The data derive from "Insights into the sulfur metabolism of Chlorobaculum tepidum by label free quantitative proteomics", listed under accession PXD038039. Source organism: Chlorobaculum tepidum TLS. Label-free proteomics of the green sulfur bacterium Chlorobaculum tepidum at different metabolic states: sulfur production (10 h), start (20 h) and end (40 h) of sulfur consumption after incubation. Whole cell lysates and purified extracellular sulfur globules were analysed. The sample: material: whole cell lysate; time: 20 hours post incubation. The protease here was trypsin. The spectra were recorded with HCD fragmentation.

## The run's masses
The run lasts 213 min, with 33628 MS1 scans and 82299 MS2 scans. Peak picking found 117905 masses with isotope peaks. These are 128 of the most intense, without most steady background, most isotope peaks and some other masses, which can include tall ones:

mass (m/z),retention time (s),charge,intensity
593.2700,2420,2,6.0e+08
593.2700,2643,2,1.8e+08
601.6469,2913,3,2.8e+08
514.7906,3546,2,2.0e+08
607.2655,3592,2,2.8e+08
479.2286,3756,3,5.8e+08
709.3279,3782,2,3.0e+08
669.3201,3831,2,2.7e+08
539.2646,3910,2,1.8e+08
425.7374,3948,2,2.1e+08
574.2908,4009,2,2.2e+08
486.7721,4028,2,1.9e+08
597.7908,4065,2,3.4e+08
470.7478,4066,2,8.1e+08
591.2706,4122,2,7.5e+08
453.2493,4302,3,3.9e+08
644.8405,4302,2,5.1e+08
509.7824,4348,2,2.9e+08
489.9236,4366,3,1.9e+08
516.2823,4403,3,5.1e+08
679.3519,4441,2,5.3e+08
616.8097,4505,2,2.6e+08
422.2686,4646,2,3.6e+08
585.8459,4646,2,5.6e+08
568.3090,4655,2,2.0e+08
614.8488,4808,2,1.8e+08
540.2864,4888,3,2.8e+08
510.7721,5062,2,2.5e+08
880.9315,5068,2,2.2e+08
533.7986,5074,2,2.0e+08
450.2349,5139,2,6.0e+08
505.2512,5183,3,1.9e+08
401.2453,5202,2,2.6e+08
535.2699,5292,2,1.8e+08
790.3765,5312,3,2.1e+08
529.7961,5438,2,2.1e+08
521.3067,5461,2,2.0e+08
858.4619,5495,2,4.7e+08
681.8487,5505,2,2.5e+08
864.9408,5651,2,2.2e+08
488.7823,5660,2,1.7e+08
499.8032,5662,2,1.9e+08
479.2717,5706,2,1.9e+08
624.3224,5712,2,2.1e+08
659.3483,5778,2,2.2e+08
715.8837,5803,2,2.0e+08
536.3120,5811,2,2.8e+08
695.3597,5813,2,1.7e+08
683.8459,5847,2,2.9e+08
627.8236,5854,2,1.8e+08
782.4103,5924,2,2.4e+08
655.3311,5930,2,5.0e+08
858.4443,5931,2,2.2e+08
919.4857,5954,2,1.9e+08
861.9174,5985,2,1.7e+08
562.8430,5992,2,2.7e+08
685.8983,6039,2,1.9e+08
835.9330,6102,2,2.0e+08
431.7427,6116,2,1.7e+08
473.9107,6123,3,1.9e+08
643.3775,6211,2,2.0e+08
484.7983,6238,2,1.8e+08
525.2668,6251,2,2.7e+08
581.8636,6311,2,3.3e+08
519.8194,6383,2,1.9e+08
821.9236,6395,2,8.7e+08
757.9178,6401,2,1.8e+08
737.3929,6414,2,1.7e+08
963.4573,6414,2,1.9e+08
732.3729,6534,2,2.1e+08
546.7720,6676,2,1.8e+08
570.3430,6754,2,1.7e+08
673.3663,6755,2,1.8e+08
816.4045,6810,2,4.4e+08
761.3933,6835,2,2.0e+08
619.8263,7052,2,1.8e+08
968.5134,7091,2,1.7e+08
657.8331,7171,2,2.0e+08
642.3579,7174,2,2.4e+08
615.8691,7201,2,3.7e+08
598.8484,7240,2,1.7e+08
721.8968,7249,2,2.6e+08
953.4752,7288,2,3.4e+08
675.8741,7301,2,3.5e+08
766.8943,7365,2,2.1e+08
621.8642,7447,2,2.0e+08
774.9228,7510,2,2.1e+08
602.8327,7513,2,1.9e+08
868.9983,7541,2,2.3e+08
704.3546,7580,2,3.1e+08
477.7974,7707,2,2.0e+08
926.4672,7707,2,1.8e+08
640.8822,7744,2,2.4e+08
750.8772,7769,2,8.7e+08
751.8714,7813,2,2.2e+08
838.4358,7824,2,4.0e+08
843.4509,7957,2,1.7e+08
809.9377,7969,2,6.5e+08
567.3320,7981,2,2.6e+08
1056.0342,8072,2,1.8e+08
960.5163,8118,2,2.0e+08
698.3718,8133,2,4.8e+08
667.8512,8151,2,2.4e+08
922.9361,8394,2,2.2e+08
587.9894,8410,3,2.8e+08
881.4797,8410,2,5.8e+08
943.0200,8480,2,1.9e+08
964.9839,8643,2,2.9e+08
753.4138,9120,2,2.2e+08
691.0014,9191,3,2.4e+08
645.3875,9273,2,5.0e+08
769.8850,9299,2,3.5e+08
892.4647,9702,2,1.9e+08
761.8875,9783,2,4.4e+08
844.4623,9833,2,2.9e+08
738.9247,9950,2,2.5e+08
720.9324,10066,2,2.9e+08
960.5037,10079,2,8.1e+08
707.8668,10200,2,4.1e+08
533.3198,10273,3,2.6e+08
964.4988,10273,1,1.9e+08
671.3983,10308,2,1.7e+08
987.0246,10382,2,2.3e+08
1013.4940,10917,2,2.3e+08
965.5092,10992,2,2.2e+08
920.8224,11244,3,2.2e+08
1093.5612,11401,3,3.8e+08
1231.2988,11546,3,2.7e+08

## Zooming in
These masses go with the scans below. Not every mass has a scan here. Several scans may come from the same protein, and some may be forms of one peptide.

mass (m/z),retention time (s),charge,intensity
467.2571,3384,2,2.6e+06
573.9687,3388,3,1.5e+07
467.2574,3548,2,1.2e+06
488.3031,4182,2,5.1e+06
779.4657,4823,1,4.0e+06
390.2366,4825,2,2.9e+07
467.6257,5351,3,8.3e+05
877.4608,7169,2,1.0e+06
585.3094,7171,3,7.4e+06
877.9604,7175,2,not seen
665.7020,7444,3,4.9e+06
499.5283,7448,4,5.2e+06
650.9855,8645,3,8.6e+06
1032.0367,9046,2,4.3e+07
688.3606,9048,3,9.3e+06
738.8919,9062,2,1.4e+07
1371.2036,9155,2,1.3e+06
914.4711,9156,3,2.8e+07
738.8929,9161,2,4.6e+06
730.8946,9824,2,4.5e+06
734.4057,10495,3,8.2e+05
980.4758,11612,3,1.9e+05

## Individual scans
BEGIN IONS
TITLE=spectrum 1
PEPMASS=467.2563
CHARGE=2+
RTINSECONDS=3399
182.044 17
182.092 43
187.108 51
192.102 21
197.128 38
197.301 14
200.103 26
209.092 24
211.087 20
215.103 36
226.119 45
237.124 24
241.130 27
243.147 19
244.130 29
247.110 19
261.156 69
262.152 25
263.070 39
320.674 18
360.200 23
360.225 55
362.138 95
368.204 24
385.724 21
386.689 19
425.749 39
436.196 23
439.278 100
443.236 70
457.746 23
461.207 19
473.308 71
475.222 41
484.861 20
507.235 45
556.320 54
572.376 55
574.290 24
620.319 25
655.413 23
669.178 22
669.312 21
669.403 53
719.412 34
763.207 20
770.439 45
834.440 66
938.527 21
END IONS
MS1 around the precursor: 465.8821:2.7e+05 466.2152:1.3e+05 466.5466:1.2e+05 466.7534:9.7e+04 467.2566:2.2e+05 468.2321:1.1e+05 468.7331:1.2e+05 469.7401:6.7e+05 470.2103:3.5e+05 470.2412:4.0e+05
Proposed sequence: VDM(ox)VLVNK
Match confidence: 99%
Fragment matches: 187.11 = a2; 215.10 = b2; 243.15 = y2-18; 244.13 = y2-17; 261.16 = y2; 360.23 = y3; 362.14 = b3; 461.21 = b4; 473.31 = y4; 475.22 = int. DM(ox)VL; 572.38 = y5; 574.29 = b5; 655.41 = y6-64; 719.41 = y6; 770.44 = y7-64; 834.44 = y7

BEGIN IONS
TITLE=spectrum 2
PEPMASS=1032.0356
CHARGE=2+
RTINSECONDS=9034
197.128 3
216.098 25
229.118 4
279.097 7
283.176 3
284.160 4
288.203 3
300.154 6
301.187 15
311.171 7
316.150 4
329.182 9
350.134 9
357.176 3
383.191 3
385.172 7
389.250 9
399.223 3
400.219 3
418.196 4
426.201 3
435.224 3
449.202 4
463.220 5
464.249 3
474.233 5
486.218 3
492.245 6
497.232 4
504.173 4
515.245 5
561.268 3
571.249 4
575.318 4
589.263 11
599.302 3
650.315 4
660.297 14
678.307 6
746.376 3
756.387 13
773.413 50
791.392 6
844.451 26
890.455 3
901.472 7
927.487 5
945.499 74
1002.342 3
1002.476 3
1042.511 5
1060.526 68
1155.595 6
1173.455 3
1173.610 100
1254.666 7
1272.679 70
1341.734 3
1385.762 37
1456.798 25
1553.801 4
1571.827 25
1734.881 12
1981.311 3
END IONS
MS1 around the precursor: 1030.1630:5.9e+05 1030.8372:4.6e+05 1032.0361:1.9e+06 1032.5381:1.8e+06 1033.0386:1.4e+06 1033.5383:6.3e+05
Proposed sequence: SAGLYDALVLDTAPTGETLR
Match confidence: 99%
Fragment matches: 216.10 = b3; 229.12 = int. LD; 279.10 = int. YD; 288.20 = y2; 300.15 = int. DAL; 301.19 = a4; 311.17 = b4-18; 329.18 = b4; 350.13 = int. YDA; 385.17 = int. DTAP; 389.25 = y3; 399.22 = int. DALV; 449.20 = int. GLYD; 463.22 = int. LYDA; 464.25 = a5; 474.23 = b5-18; 486.22 = int. PTGET; 492.25 = b5; 575.32 = y5; 589.26 = b6-18; 599.30 = int. PTGETL; 650.32 = a7; 660.30 = b7-18; 678.31 = b7; 756.39 = y7-17; 773.41 = y7; 791.39 = b8; 844.45 = y8; 890.46 = b9; 927.49 = y9-18; 945.50 = y9; 1042.51 = y10-18; 1060.53 = y10; 1155.60 = y11-18; 1173.61 = y11; 1254.67 = y12-18; 1272.68 = y12; 1385.76 = y13; 1456.80 = y14; 1571.83 = y15; 1734.88 = y16

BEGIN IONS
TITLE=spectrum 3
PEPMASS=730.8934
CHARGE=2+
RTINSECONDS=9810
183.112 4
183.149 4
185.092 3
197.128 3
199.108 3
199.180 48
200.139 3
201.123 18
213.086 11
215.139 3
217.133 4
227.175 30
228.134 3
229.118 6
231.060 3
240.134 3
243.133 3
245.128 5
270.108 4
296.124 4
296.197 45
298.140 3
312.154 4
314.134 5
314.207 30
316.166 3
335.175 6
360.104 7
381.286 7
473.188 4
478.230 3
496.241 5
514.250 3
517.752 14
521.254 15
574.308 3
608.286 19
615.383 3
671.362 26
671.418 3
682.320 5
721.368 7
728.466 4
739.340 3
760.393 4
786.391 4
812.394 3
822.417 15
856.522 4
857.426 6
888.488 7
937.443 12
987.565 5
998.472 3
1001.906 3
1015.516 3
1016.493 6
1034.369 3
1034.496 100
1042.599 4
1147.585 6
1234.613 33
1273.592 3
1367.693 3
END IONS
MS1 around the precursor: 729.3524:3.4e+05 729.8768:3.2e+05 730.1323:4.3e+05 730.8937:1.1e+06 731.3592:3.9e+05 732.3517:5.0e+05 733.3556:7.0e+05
Proposed sequence: LLSLPDTLSWGMK
Match confidence: 99%
Fragment matches: 185.09 = int. PD-28; 197.13 = int. TL-18; 199.18 = a2; 213.09 = int. PD; 215.14 = int. TL; 227.18 = b2; 296.12 = int. PDT-18; 296.20 = b3-18; 314.13 = int. PDT; 314.21 = b3; 335.18 = y3; 514.25 = int. PDTLS; 517.75 = y9^2; 521.25 = y4; 608.29 = y5; 721.37 = y6; 822.42 = y7; 937.44 = y8; 1016.49 = y9-18; 1034.50 = y9; 1147.59 = y10; 1234.61 = y11
Likely interfering peptide: TVFAWQLGAGLGIK/2 at m/z 730.92, with 201.12 = b2; 615.38 = y7; 728.47 = y8; 856.52 = y9; 1042.60 = y10

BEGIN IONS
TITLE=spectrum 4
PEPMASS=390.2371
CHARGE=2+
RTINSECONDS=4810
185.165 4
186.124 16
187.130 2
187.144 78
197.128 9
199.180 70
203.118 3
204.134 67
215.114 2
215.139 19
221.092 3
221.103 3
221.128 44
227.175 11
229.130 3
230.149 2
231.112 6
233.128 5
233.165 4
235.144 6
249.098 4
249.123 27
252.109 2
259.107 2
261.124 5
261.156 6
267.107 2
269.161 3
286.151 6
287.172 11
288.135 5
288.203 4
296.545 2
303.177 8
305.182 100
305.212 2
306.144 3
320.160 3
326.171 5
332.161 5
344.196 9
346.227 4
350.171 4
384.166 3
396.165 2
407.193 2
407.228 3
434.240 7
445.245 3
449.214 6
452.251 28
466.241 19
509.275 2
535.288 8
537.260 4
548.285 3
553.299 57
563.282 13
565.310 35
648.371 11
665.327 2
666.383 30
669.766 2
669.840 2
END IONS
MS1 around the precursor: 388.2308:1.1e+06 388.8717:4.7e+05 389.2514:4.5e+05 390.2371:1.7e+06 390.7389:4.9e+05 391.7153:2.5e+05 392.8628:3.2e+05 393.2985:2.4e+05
Proposed sequence: ILTFTGK
Match confidence: 99%
Fragment matches: 186.12 = y2-18; 187.14 = int. LT-28; 197.13 = int. LT-18; 199.18 = a2; 204.13 = y2; 215.14 = int. LT; 221.13 = int. TF-28; 227.18 = b2; 231.11 = int. TF-18; 249.12 = int. TF; 287.17 = y3-18; 288.14 = int. FTG-18; 305.18 = y3; 306.14 = int. FTG; 332.16 = int. TFT-18; 350.17 = int. TFT; 407.19 = int. TFTG; 434.24 = y4-18; 452.25 = y4; 535.29 = y5-18; 553.30 = y5; 648.37 = y6-18; 666.38 = y6

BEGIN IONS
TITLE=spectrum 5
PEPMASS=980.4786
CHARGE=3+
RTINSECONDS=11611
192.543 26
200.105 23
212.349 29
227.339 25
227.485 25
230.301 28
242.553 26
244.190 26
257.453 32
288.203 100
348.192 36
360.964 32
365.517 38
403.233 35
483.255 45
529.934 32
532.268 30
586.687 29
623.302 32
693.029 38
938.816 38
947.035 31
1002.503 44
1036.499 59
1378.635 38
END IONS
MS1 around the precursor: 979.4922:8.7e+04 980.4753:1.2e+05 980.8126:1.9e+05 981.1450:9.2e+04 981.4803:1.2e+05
Proposed sequence: IAYYIPPEDAIESVDQVFDELEDIR
Match confidence: 90%
Fragment matches: 288.20 = y2; 348.19 = b3; 403.23 = y3; 532.27 = y4; 623.30 = y10-18^2; 1036.50 = y8; 1378.64 = y11

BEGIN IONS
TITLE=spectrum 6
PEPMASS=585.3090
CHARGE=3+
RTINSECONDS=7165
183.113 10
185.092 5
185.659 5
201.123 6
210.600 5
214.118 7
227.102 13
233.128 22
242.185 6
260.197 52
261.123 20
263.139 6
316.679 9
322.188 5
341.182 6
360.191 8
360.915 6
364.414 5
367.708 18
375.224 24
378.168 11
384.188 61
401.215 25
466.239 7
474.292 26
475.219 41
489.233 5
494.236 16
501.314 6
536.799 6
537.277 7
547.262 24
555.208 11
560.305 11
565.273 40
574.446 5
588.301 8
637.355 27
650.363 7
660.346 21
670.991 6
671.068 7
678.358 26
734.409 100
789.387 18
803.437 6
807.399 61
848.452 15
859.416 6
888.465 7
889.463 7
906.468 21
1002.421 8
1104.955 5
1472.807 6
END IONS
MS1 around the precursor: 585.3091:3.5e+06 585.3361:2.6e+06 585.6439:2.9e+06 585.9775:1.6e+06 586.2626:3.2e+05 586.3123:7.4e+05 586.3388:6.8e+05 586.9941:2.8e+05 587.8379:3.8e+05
Proposed sequence: ENLHAIEVNPYVDLK
Match confidence: 99%
Fragment matches: 214.12 = int. VN; 233.13 = int. PY-28; 242.19 = y2-18; 260.20 = y2; 261.12 = int. PY; 263.14 = int. YV; 322.19 = int. LHA; 360.19 = int. PYV; 367.71 = y6^2; 375.22 = y3; 378.17 = int. YVD; 466.24 = a4; 474.29 = y4; 475.22 = int. PYVD; 494.24 = b4; 537.28 = a5; 547.26 = b5-18; 565.27 = b5; 588.30 = int. PYVDL; 637.36 = y5; 650.36 = a6; 660.35 = b6-18; 678.36 = b6; 734.41 = y6; 789.39 = b7-18; 807.40 = b7; 848.45 = y7; 888.47 = b8-18; 889.46 = b8-18 13C; 906.47 = b8

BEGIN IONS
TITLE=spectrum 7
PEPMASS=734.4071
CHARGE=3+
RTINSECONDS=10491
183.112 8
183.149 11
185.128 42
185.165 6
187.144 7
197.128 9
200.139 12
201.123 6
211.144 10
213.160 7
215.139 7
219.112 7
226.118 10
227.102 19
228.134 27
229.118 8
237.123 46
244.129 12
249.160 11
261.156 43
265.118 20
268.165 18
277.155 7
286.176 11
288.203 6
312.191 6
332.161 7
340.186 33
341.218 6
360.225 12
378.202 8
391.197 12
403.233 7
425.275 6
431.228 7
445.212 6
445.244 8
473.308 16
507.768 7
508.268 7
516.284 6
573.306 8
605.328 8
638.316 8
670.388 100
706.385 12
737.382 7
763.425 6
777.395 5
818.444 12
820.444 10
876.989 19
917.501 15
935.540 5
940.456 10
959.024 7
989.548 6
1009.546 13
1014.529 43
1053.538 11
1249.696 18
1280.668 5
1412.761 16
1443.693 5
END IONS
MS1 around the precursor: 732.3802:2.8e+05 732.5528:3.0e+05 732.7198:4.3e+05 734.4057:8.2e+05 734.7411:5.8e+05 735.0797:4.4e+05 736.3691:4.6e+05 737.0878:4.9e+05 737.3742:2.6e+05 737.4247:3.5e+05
Compared with scan 1, the neutral mass is about 1267.70 Da heavier. Recurring here: scan 1's y2, y3 and y4.
Proposed sequence: ALTYLNLYGFKVDMVLVNK
Match confidence: 99%
Fragment matches: 185.13 = b2; 244.13 = y2-17; 261.16 = y2; 268.17 = b3-18; 286.18 = b3; 341.22 = int. LNL; 360.23 = y3; 378.20 = int. LTY; 391.20 = int. YLN; 431.23 = b4-18; 445.21 = int. VDMV; 473.31 = y4; 763.43 = y13^2; 818.44 = y7; 820.44 = y14^2; 876.99 = y15^2; 1249.70 = y11; 1412.76 = y12

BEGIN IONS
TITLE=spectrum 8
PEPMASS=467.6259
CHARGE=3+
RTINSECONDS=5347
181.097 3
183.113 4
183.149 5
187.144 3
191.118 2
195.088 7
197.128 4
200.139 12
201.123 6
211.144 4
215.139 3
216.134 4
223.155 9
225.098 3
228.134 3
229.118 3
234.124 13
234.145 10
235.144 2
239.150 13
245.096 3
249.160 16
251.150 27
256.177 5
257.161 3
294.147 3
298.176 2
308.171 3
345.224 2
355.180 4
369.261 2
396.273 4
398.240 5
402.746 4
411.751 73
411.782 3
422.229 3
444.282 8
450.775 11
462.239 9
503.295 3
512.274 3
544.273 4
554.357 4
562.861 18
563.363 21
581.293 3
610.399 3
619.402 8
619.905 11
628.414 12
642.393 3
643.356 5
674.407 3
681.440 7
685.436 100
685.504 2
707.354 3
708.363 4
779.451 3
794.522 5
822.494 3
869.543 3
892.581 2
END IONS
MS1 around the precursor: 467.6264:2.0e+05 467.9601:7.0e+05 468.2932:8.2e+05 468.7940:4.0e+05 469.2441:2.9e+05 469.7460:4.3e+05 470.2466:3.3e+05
Proposed sequence: YIVRPLSKPLSK
Match confidence: 90%
Fragment matches: 216.13 = y2-18; 234.15 = y2; 249.16 = a2; 444.28 = y4; 562.86 = y10^2; 563.36 = y10^2 13C; 610.40 = y11-18^2; 619.40 = y11^2; 619.91 = y11^2 13C; 869.54 = y8
Likely interfering peptide: IHGGLLAVR/2 at m/z 468.29, with 251.15 = b2; 308.17 = b3; 345.22 = y3; 628.41 = y6; 685.44 = y7; 822.49 = y8

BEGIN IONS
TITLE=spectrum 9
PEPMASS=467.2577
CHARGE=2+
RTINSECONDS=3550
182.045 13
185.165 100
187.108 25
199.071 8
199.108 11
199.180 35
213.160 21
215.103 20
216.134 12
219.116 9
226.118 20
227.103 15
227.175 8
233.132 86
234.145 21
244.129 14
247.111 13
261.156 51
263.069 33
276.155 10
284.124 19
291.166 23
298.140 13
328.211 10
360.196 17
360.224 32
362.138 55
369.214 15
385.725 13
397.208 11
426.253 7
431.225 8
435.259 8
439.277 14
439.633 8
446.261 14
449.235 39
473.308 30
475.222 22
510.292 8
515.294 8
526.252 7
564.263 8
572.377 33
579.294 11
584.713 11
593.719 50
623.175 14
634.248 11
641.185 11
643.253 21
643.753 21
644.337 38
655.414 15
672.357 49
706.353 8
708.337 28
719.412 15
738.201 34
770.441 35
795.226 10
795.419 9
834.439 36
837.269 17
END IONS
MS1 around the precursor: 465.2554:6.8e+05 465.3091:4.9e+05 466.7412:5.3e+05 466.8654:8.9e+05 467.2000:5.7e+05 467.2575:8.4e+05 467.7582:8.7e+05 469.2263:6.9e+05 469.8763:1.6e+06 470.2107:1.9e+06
Same precursor as scan 1, but 3 min later. Recurring here: scan 1's b2, b3, y2, y3, y4, y5, y6 and y7.
Proposed sequence: VDM(ox)VLVNK
Match confidence: 99%
Fragment matches: 187.11 = a2; 215.10 = b2; 244.13 = y2-17; 261.16 = y2; 298.14 = b3-64; 360.20 = int. M(ox)VL; 360.22 = y3; 362.14 = b3; 397.21 = b4-64; 435.26 = p-64^2; 473.31 = y4; 475.22 = int. DM(ox)VL; 510.29 = b5-64; 572.38 = y5; 655.41 = y6-64; 719.41 = y6; 770.44 = y7-64; 834.44 = y7

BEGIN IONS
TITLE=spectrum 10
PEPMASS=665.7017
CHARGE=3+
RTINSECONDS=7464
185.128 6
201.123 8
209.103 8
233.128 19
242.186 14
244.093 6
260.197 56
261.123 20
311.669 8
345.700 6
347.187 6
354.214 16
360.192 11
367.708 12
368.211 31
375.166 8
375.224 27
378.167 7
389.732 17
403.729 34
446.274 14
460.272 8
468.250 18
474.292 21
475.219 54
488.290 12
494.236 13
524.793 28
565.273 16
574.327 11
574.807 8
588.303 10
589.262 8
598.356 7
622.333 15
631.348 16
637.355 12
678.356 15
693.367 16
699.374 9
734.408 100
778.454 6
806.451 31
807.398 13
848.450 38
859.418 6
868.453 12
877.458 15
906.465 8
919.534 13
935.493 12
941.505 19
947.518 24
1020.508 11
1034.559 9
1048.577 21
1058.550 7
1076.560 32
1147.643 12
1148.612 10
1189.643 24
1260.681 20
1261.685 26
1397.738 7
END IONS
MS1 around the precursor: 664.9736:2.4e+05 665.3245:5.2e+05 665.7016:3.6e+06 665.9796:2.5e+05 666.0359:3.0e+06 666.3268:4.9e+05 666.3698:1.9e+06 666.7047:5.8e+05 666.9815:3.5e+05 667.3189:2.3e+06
Compared with scan 6, the neutral mass is about 241.18 Da heavier. Shared peaks include that scan's y2, y3, y4, y5, y6, y6^2 and y7. Moved by the same mass: scan 6's b5 to 806.45 (b7 here), b6 to 919.53 (b8 here), b7 to 1048.58 (b9 here), b8 to 1147.64 (b10 here).
Proposed sequence: IKENLHAIEVNPYVDLK
Match confidence: 99%
Fragment matches: 185.13 = int. AI; 209.10 = int. HA; 233.13 = int. PY-28; 242.19 = b2; 244.09 = int. EN; 260.20 = y2; 261.12 = int. PY; 360.19 = int. PYV; 367.71 = y6^2; 368.21 = b6^2; 375.17 = int. NPY; 375.22 = y3; 378.17 = int. YVD; 403.73 = b7^2; 460.27 = b8^2; 468.25 = b4-17; 474.29 = y4; 475.22 = int. PYVD; 494.24 = int. ENLH; 524.79 = b9^2; 574.33 = b10^2; 588.30 = int. PYVDL; 598.36 = b5; 631.35 = b11^2; 637.36 = y5; 699.37 = y12^2; 734.41 = y6; 778.45 = a7; 806.45 = b7; 848.45 = y7; 868.45 = b15^2; 877.46 = y15^2; 919.53 = b8; 941.51 = y16^2; 947.52 = y8; 1048.58 = b9; 1058.55 = y9-18; 1076.56 = y9; 1147.64 = b10; 1189.64 = y10; 1260.68 = y11; 1261.69 = b11; 1397.74 = y12

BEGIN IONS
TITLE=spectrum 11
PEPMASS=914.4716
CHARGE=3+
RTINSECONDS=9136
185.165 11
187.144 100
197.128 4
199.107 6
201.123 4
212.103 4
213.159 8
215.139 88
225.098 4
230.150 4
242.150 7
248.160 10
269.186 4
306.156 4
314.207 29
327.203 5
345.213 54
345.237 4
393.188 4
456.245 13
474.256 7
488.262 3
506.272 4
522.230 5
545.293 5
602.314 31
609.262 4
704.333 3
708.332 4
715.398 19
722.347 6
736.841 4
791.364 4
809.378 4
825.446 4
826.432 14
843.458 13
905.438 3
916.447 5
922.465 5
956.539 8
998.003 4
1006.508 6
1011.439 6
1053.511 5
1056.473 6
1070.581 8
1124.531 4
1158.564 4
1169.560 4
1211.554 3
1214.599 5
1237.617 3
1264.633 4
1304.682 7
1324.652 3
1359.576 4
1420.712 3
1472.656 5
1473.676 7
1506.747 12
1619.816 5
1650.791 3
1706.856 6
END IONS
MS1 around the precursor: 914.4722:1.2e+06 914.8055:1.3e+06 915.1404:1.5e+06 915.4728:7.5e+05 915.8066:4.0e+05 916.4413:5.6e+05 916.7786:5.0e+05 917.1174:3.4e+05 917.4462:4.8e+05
Proposed sequence: TLVLSTDPAHSLSDSFNIQLGAEPTK
Match confidence: 99%
Fragment matches: 185.17 = int. LV-28; 187.14 = a2; 197.13 = b2-18; 199.11 = int. PT; 201.12 = int. LS; 213.16 = int. LV; 215.14 = b2; 225.10 = int. HS; 230.15 = y2-18; 242.15 = int. IQ; 248.16 = y2; 306.16 = int. PAH; 314.21 = b3; 327.20 = y3-18; 345.21 = y3; 393.19 = int. PAHS; 456.25 = y4-18; 474.26 = y4; 506.27 = int. PAHSL; 545.29 = y5; 602.31 = y6; 715.40 = y7; 825.45 = y8-18; 826.43 = y8-17; 843.46 = y8; 922.47 = y17^2; 956.54 = y9; 998.00 = y19-17^2; 1006.51 = y19^2; 1070.58 = y10; 1214.60 = y23^2; 1304.68 = y12; 1506.75 = y14; 1619.82 = y15; 1706.86 = y16

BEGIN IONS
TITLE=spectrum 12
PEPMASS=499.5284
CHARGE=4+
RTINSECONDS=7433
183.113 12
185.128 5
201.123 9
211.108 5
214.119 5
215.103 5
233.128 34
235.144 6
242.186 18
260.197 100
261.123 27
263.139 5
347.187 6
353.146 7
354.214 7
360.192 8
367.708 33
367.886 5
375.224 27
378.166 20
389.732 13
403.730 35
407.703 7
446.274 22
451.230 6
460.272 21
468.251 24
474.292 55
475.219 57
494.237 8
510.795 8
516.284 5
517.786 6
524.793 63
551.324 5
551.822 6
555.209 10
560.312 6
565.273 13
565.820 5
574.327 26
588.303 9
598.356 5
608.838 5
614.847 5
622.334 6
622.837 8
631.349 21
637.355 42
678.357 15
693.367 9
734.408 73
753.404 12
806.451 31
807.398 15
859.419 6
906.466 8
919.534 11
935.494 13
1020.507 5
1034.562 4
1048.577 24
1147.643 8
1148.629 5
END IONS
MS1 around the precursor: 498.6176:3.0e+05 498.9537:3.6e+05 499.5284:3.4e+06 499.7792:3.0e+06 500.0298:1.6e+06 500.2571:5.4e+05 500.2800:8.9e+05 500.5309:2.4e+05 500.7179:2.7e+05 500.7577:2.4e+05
Same neutral mass as scan 10, at another charge. The peaks in common include scan 10's b10^2, b11^2, y2, y3, y4, y5, y6 and y6^2.
Proposed sequence: IKENLHAIEVNPYVDLK
Match confidence: 99%
Fragment matches: 185.13 = int. AI; 214.12 = int. VN; 215.10 = int. VD; 233.13 = int. PY-28; 235.14 = int. YV-28; 242.19 = b2; 260.20 = y2; 261.12 = int. PY; 263.14 = int. YV; 360.19 = int. PYV; 367.71 = y6^2; 375.22 = y3; 378.17 = int. YVD; 403.73 = b7^2; 451.23 = int. HAIE; 460.27 = b8^2; 474.29 = y4; 475.22 = int. PYVD; 494.24 = int. ENLH; 516.28 = b9-17^2; 524.79 = b9^2; 574.33 = b10^2; 588.30 = int. PYVDL; 598.36 = b5; 622.84 = b11-17^2; 631.35 = b11^2; 637.36 = y5; 734.41 = y6; 806.45 = b7; 919.53 = b8; 1048.58 = b9; 1147.64 = b10

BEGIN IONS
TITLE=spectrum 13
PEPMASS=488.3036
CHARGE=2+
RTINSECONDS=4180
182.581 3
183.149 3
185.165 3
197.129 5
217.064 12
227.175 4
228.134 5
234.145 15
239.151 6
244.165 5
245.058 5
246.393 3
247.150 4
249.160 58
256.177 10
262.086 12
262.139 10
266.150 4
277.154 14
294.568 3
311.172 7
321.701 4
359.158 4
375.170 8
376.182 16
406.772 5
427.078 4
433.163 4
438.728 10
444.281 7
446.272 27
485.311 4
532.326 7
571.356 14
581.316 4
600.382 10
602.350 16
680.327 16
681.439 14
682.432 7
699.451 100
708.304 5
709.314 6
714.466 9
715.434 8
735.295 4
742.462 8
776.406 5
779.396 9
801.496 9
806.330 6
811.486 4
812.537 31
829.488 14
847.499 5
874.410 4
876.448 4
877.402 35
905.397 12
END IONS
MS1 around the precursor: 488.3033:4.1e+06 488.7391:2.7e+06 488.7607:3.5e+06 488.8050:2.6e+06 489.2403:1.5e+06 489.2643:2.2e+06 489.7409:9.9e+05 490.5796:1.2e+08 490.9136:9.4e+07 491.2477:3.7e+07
Compared with scan 8, this peptide measures about 425.26 Da lighter. The peaks in common include scan 8's y2 and y4. Shifted by that mass, divided by the ion's charge: scan 8's y11^2 to 406.77 (y7^2 here).
Proposed sequence: YIVRPLSK
Match confidence: 99%
Fragment matches: 234.15 = y2; 249.16 = a2; 256.18 = int. VR; 277.15 = b2; 406.77 = y7^2; 444.28 = y4; 532.33 = b4; 600.38 = y5; 681.44 = y6-18; 682.43 = y6-17; 699.45 = y6; 714.47 = a6; 742.46 = b6; 801.50 = a7; 811.49 = b7-18; 812.54 = y7; 829.49 = b7

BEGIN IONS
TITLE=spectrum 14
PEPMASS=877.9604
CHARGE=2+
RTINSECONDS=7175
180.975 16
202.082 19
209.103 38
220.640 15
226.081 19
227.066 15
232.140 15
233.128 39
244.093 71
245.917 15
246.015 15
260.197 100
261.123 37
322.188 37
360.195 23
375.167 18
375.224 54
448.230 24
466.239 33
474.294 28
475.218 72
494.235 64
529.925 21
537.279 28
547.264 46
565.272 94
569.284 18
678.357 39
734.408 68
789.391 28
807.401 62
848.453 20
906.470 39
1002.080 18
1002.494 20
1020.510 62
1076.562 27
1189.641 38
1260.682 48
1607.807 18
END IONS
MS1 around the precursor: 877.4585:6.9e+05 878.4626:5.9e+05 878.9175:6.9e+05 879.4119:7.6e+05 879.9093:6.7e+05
Proposed sequence: ENLHAIEVNPYVDLK at M+1
Match confidence: 99%
Fragment matches: 209.10 = int. HA; 226.08 = b2-18; 227.07 = b2-17; 233.13 = int. PY-28; 244.09 = b2; 260.20 = y2; 261.12 = int. PY; 322.19 = int. LHA; 360.20 = int. PYV; 375.17 = int. NPY; 375.22 = y3; 466.24 = a4; 474.29 = y4; 475.22 = int. PYVD; 494.24 = b4; 537.28 = a5; 547.26 = b5-18; 565.27 = b5; 678.36 = b6; 734.41 = y6; 789.39 = b7-18; 807.40 = b7; 848.45 = y7; 906.47 = b8; 1002.49 = b9-18; 1020.51 = b9; 1076.56 = y9; 1189.64 = y10; 1260.68 = y11; 1607.81 = b14

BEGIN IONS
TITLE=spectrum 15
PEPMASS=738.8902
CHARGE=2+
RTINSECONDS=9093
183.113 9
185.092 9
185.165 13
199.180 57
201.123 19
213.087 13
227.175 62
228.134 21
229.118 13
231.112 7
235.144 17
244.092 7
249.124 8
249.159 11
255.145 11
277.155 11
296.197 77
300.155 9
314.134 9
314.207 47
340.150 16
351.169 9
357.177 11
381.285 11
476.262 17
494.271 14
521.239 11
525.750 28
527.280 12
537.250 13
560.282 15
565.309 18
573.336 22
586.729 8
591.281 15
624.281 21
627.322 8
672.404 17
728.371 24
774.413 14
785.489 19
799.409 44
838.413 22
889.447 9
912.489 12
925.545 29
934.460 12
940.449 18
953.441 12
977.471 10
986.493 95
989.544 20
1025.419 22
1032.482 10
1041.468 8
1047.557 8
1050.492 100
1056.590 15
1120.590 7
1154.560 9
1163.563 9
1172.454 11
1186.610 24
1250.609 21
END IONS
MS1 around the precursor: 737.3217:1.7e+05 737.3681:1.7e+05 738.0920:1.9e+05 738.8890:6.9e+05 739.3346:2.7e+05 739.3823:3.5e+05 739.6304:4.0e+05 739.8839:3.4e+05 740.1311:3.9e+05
Compared with scan 3, the neutral mass is about 15.99 Da heavier. The peaks in common include that scan's b2 and b3. Shifted by that mass: that scan's y3 to 351.17, y4 to 537.25, y5 to 624.28, y7 to 838.41, y8 to 953.44.
Proposed sequence: LLSLPDTLSWGM(ox)K
Match confidence: 99%
Fragment matches: 199.18 = a2; 227.18 = b2; 296.20 = b3-18; 314.13 = int. PDT; 314.21 = b3; 351.17 = y3; 525.75 = y9^2; 537.25 = y4; 560.28 = y5-64; 624.28 = y5; 774.41 = y7-64; 838.41 = y7; 953.44 = y8; 986.49 = y9-64; 1032.48 = y9-18; 1050.49 = y9; 1186.61 = y11-64; 1250.61 = y11
Likely interfering peptide: KFDDGEFDAM(ox)MLAYAGVYR/3 at m/z 739.00, with 494.27 = y4; 565.31 = y5; 728.37 = y6; 799.41 = y7; 912.49 = y8; 1025.42 = b9; 1172.45 = b10

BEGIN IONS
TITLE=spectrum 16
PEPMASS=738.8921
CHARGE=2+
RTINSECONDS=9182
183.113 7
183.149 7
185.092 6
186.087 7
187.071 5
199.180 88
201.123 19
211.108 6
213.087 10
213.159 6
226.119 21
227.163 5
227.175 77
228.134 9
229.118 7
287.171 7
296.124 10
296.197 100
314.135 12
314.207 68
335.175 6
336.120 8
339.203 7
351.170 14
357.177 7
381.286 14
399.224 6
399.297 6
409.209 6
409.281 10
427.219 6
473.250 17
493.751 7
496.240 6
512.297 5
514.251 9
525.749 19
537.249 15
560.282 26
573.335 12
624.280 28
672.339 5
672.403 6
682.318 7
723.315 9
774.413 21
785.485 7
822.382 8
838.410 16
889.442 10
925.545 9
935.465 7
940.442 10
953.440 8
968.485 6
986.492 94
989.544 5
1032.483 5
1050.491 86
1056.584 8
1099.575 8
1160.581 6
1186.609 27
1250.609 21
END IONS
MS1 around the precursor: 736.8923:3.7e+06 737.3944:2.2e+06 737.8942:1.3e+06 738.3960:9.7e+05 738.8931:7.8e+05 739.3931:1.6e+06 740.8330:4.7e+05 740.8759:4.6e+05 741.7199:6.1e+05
The same precursor as scan 15. Shared peaks include that scan's y3, y4, y5, y7, y8, y9, y9^2 and y11.
Proposed sequence: LLSLPDTLSWGM(ox)K
Match confidence: 99%
Fragment matches: 183.11 = int. LS-18; 185.09 = int. PD-28; 199.18 = a2; 201.12 = int. LS; 213.09 = int. PD; 227.18 = b2; 287.17 = y3-64; 296.12 = int. PDT-18; 296.20 = b3-18; 314.14 = int. PDT; 314.21 = b3; 351.17 = y3; 409.28 = b4-18; 427.22 = int. LPDT; 473.25 = y4-64; 493.75 = y9-64^2; 514.25 = int. PDTLS; 525.75 = y9^2; 537.25 = y4; 560.28 = y5-64; 624.28 = y5; 774.41 = y7-64; 838.41 = y7; 889.44 = y8-64; 953.44 = y8; 986.49 = y9-64; 1032.48 = y9-18; 1050.49 = y9; 1099.58 = y10-64; 1186.61 = y11-64; 1250.61 = y11

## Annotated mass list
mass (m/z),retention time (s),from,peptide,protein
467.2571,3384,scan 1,VDM(ox)VLVNK,CT1945
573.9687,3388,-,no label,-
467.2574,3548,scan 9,VDM(ox)VLVNK,CT1945
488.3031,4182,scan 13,YIVRPLSK,CT1945
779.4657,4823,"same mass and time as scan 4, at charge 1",ILTFTGK,CT1945
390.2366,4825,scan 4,ILTFTGK,CT1945
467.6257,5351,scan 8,YIVRPLSKPLSK,CT1945
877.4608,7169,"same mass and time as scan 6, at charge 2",ENLHAIEVNPYVDLK,CT1945
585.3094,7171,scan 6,ENLHAIEVNPYVDLK,CT1945
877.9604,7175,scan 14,ENLHAIEVNPYVDLK at M+1,CT1945
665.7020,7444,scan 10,IKENLHAIEVNPYVDLK,CT1945
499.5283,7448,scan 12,IKENLHAIEVNPYVDLK,CT1945
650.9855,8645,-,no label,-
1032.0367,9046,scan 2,SAGLYDALVLDTAPTGETLR,CT1945
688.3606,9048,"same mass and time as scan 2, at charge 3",SAGLYDALVLDTAPTGETLR,CT1945
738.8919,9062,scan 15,LLSLPDTLSWGM(ox)K,CT1945
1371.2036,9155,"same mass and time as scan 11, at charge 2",TLVLSTDPAHSLSDSFNIQLGAEPTK,CT1945
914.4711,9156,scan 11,TLVLSTDPAHSLSDSFNIQLGAEPTK,CT1945
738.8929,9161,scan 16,LLSLPDTLSWGM(ox)K,CT1945
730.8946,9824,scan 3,LLSLPDTLSWGMK,CT1945
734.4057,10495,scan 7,ALTYLNLYGFKVDMVLVNK,CT1945
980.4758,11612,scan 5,IAYYIPPEDAIESVDQVFDELEDIR,CT1945

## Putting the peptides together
- Scans 1, 2, 3, 4, 5, 6, 7, 8, 9, 10, 11, 12, 13, 14, 15 and 16: 11 peptides of Putative arsenical pump-driving ATPase (CT1945, Q46366). These scans cover residues 3-9, 32-74, 121-153, 161-172, 177-201 and 229-247 of its 405 residues.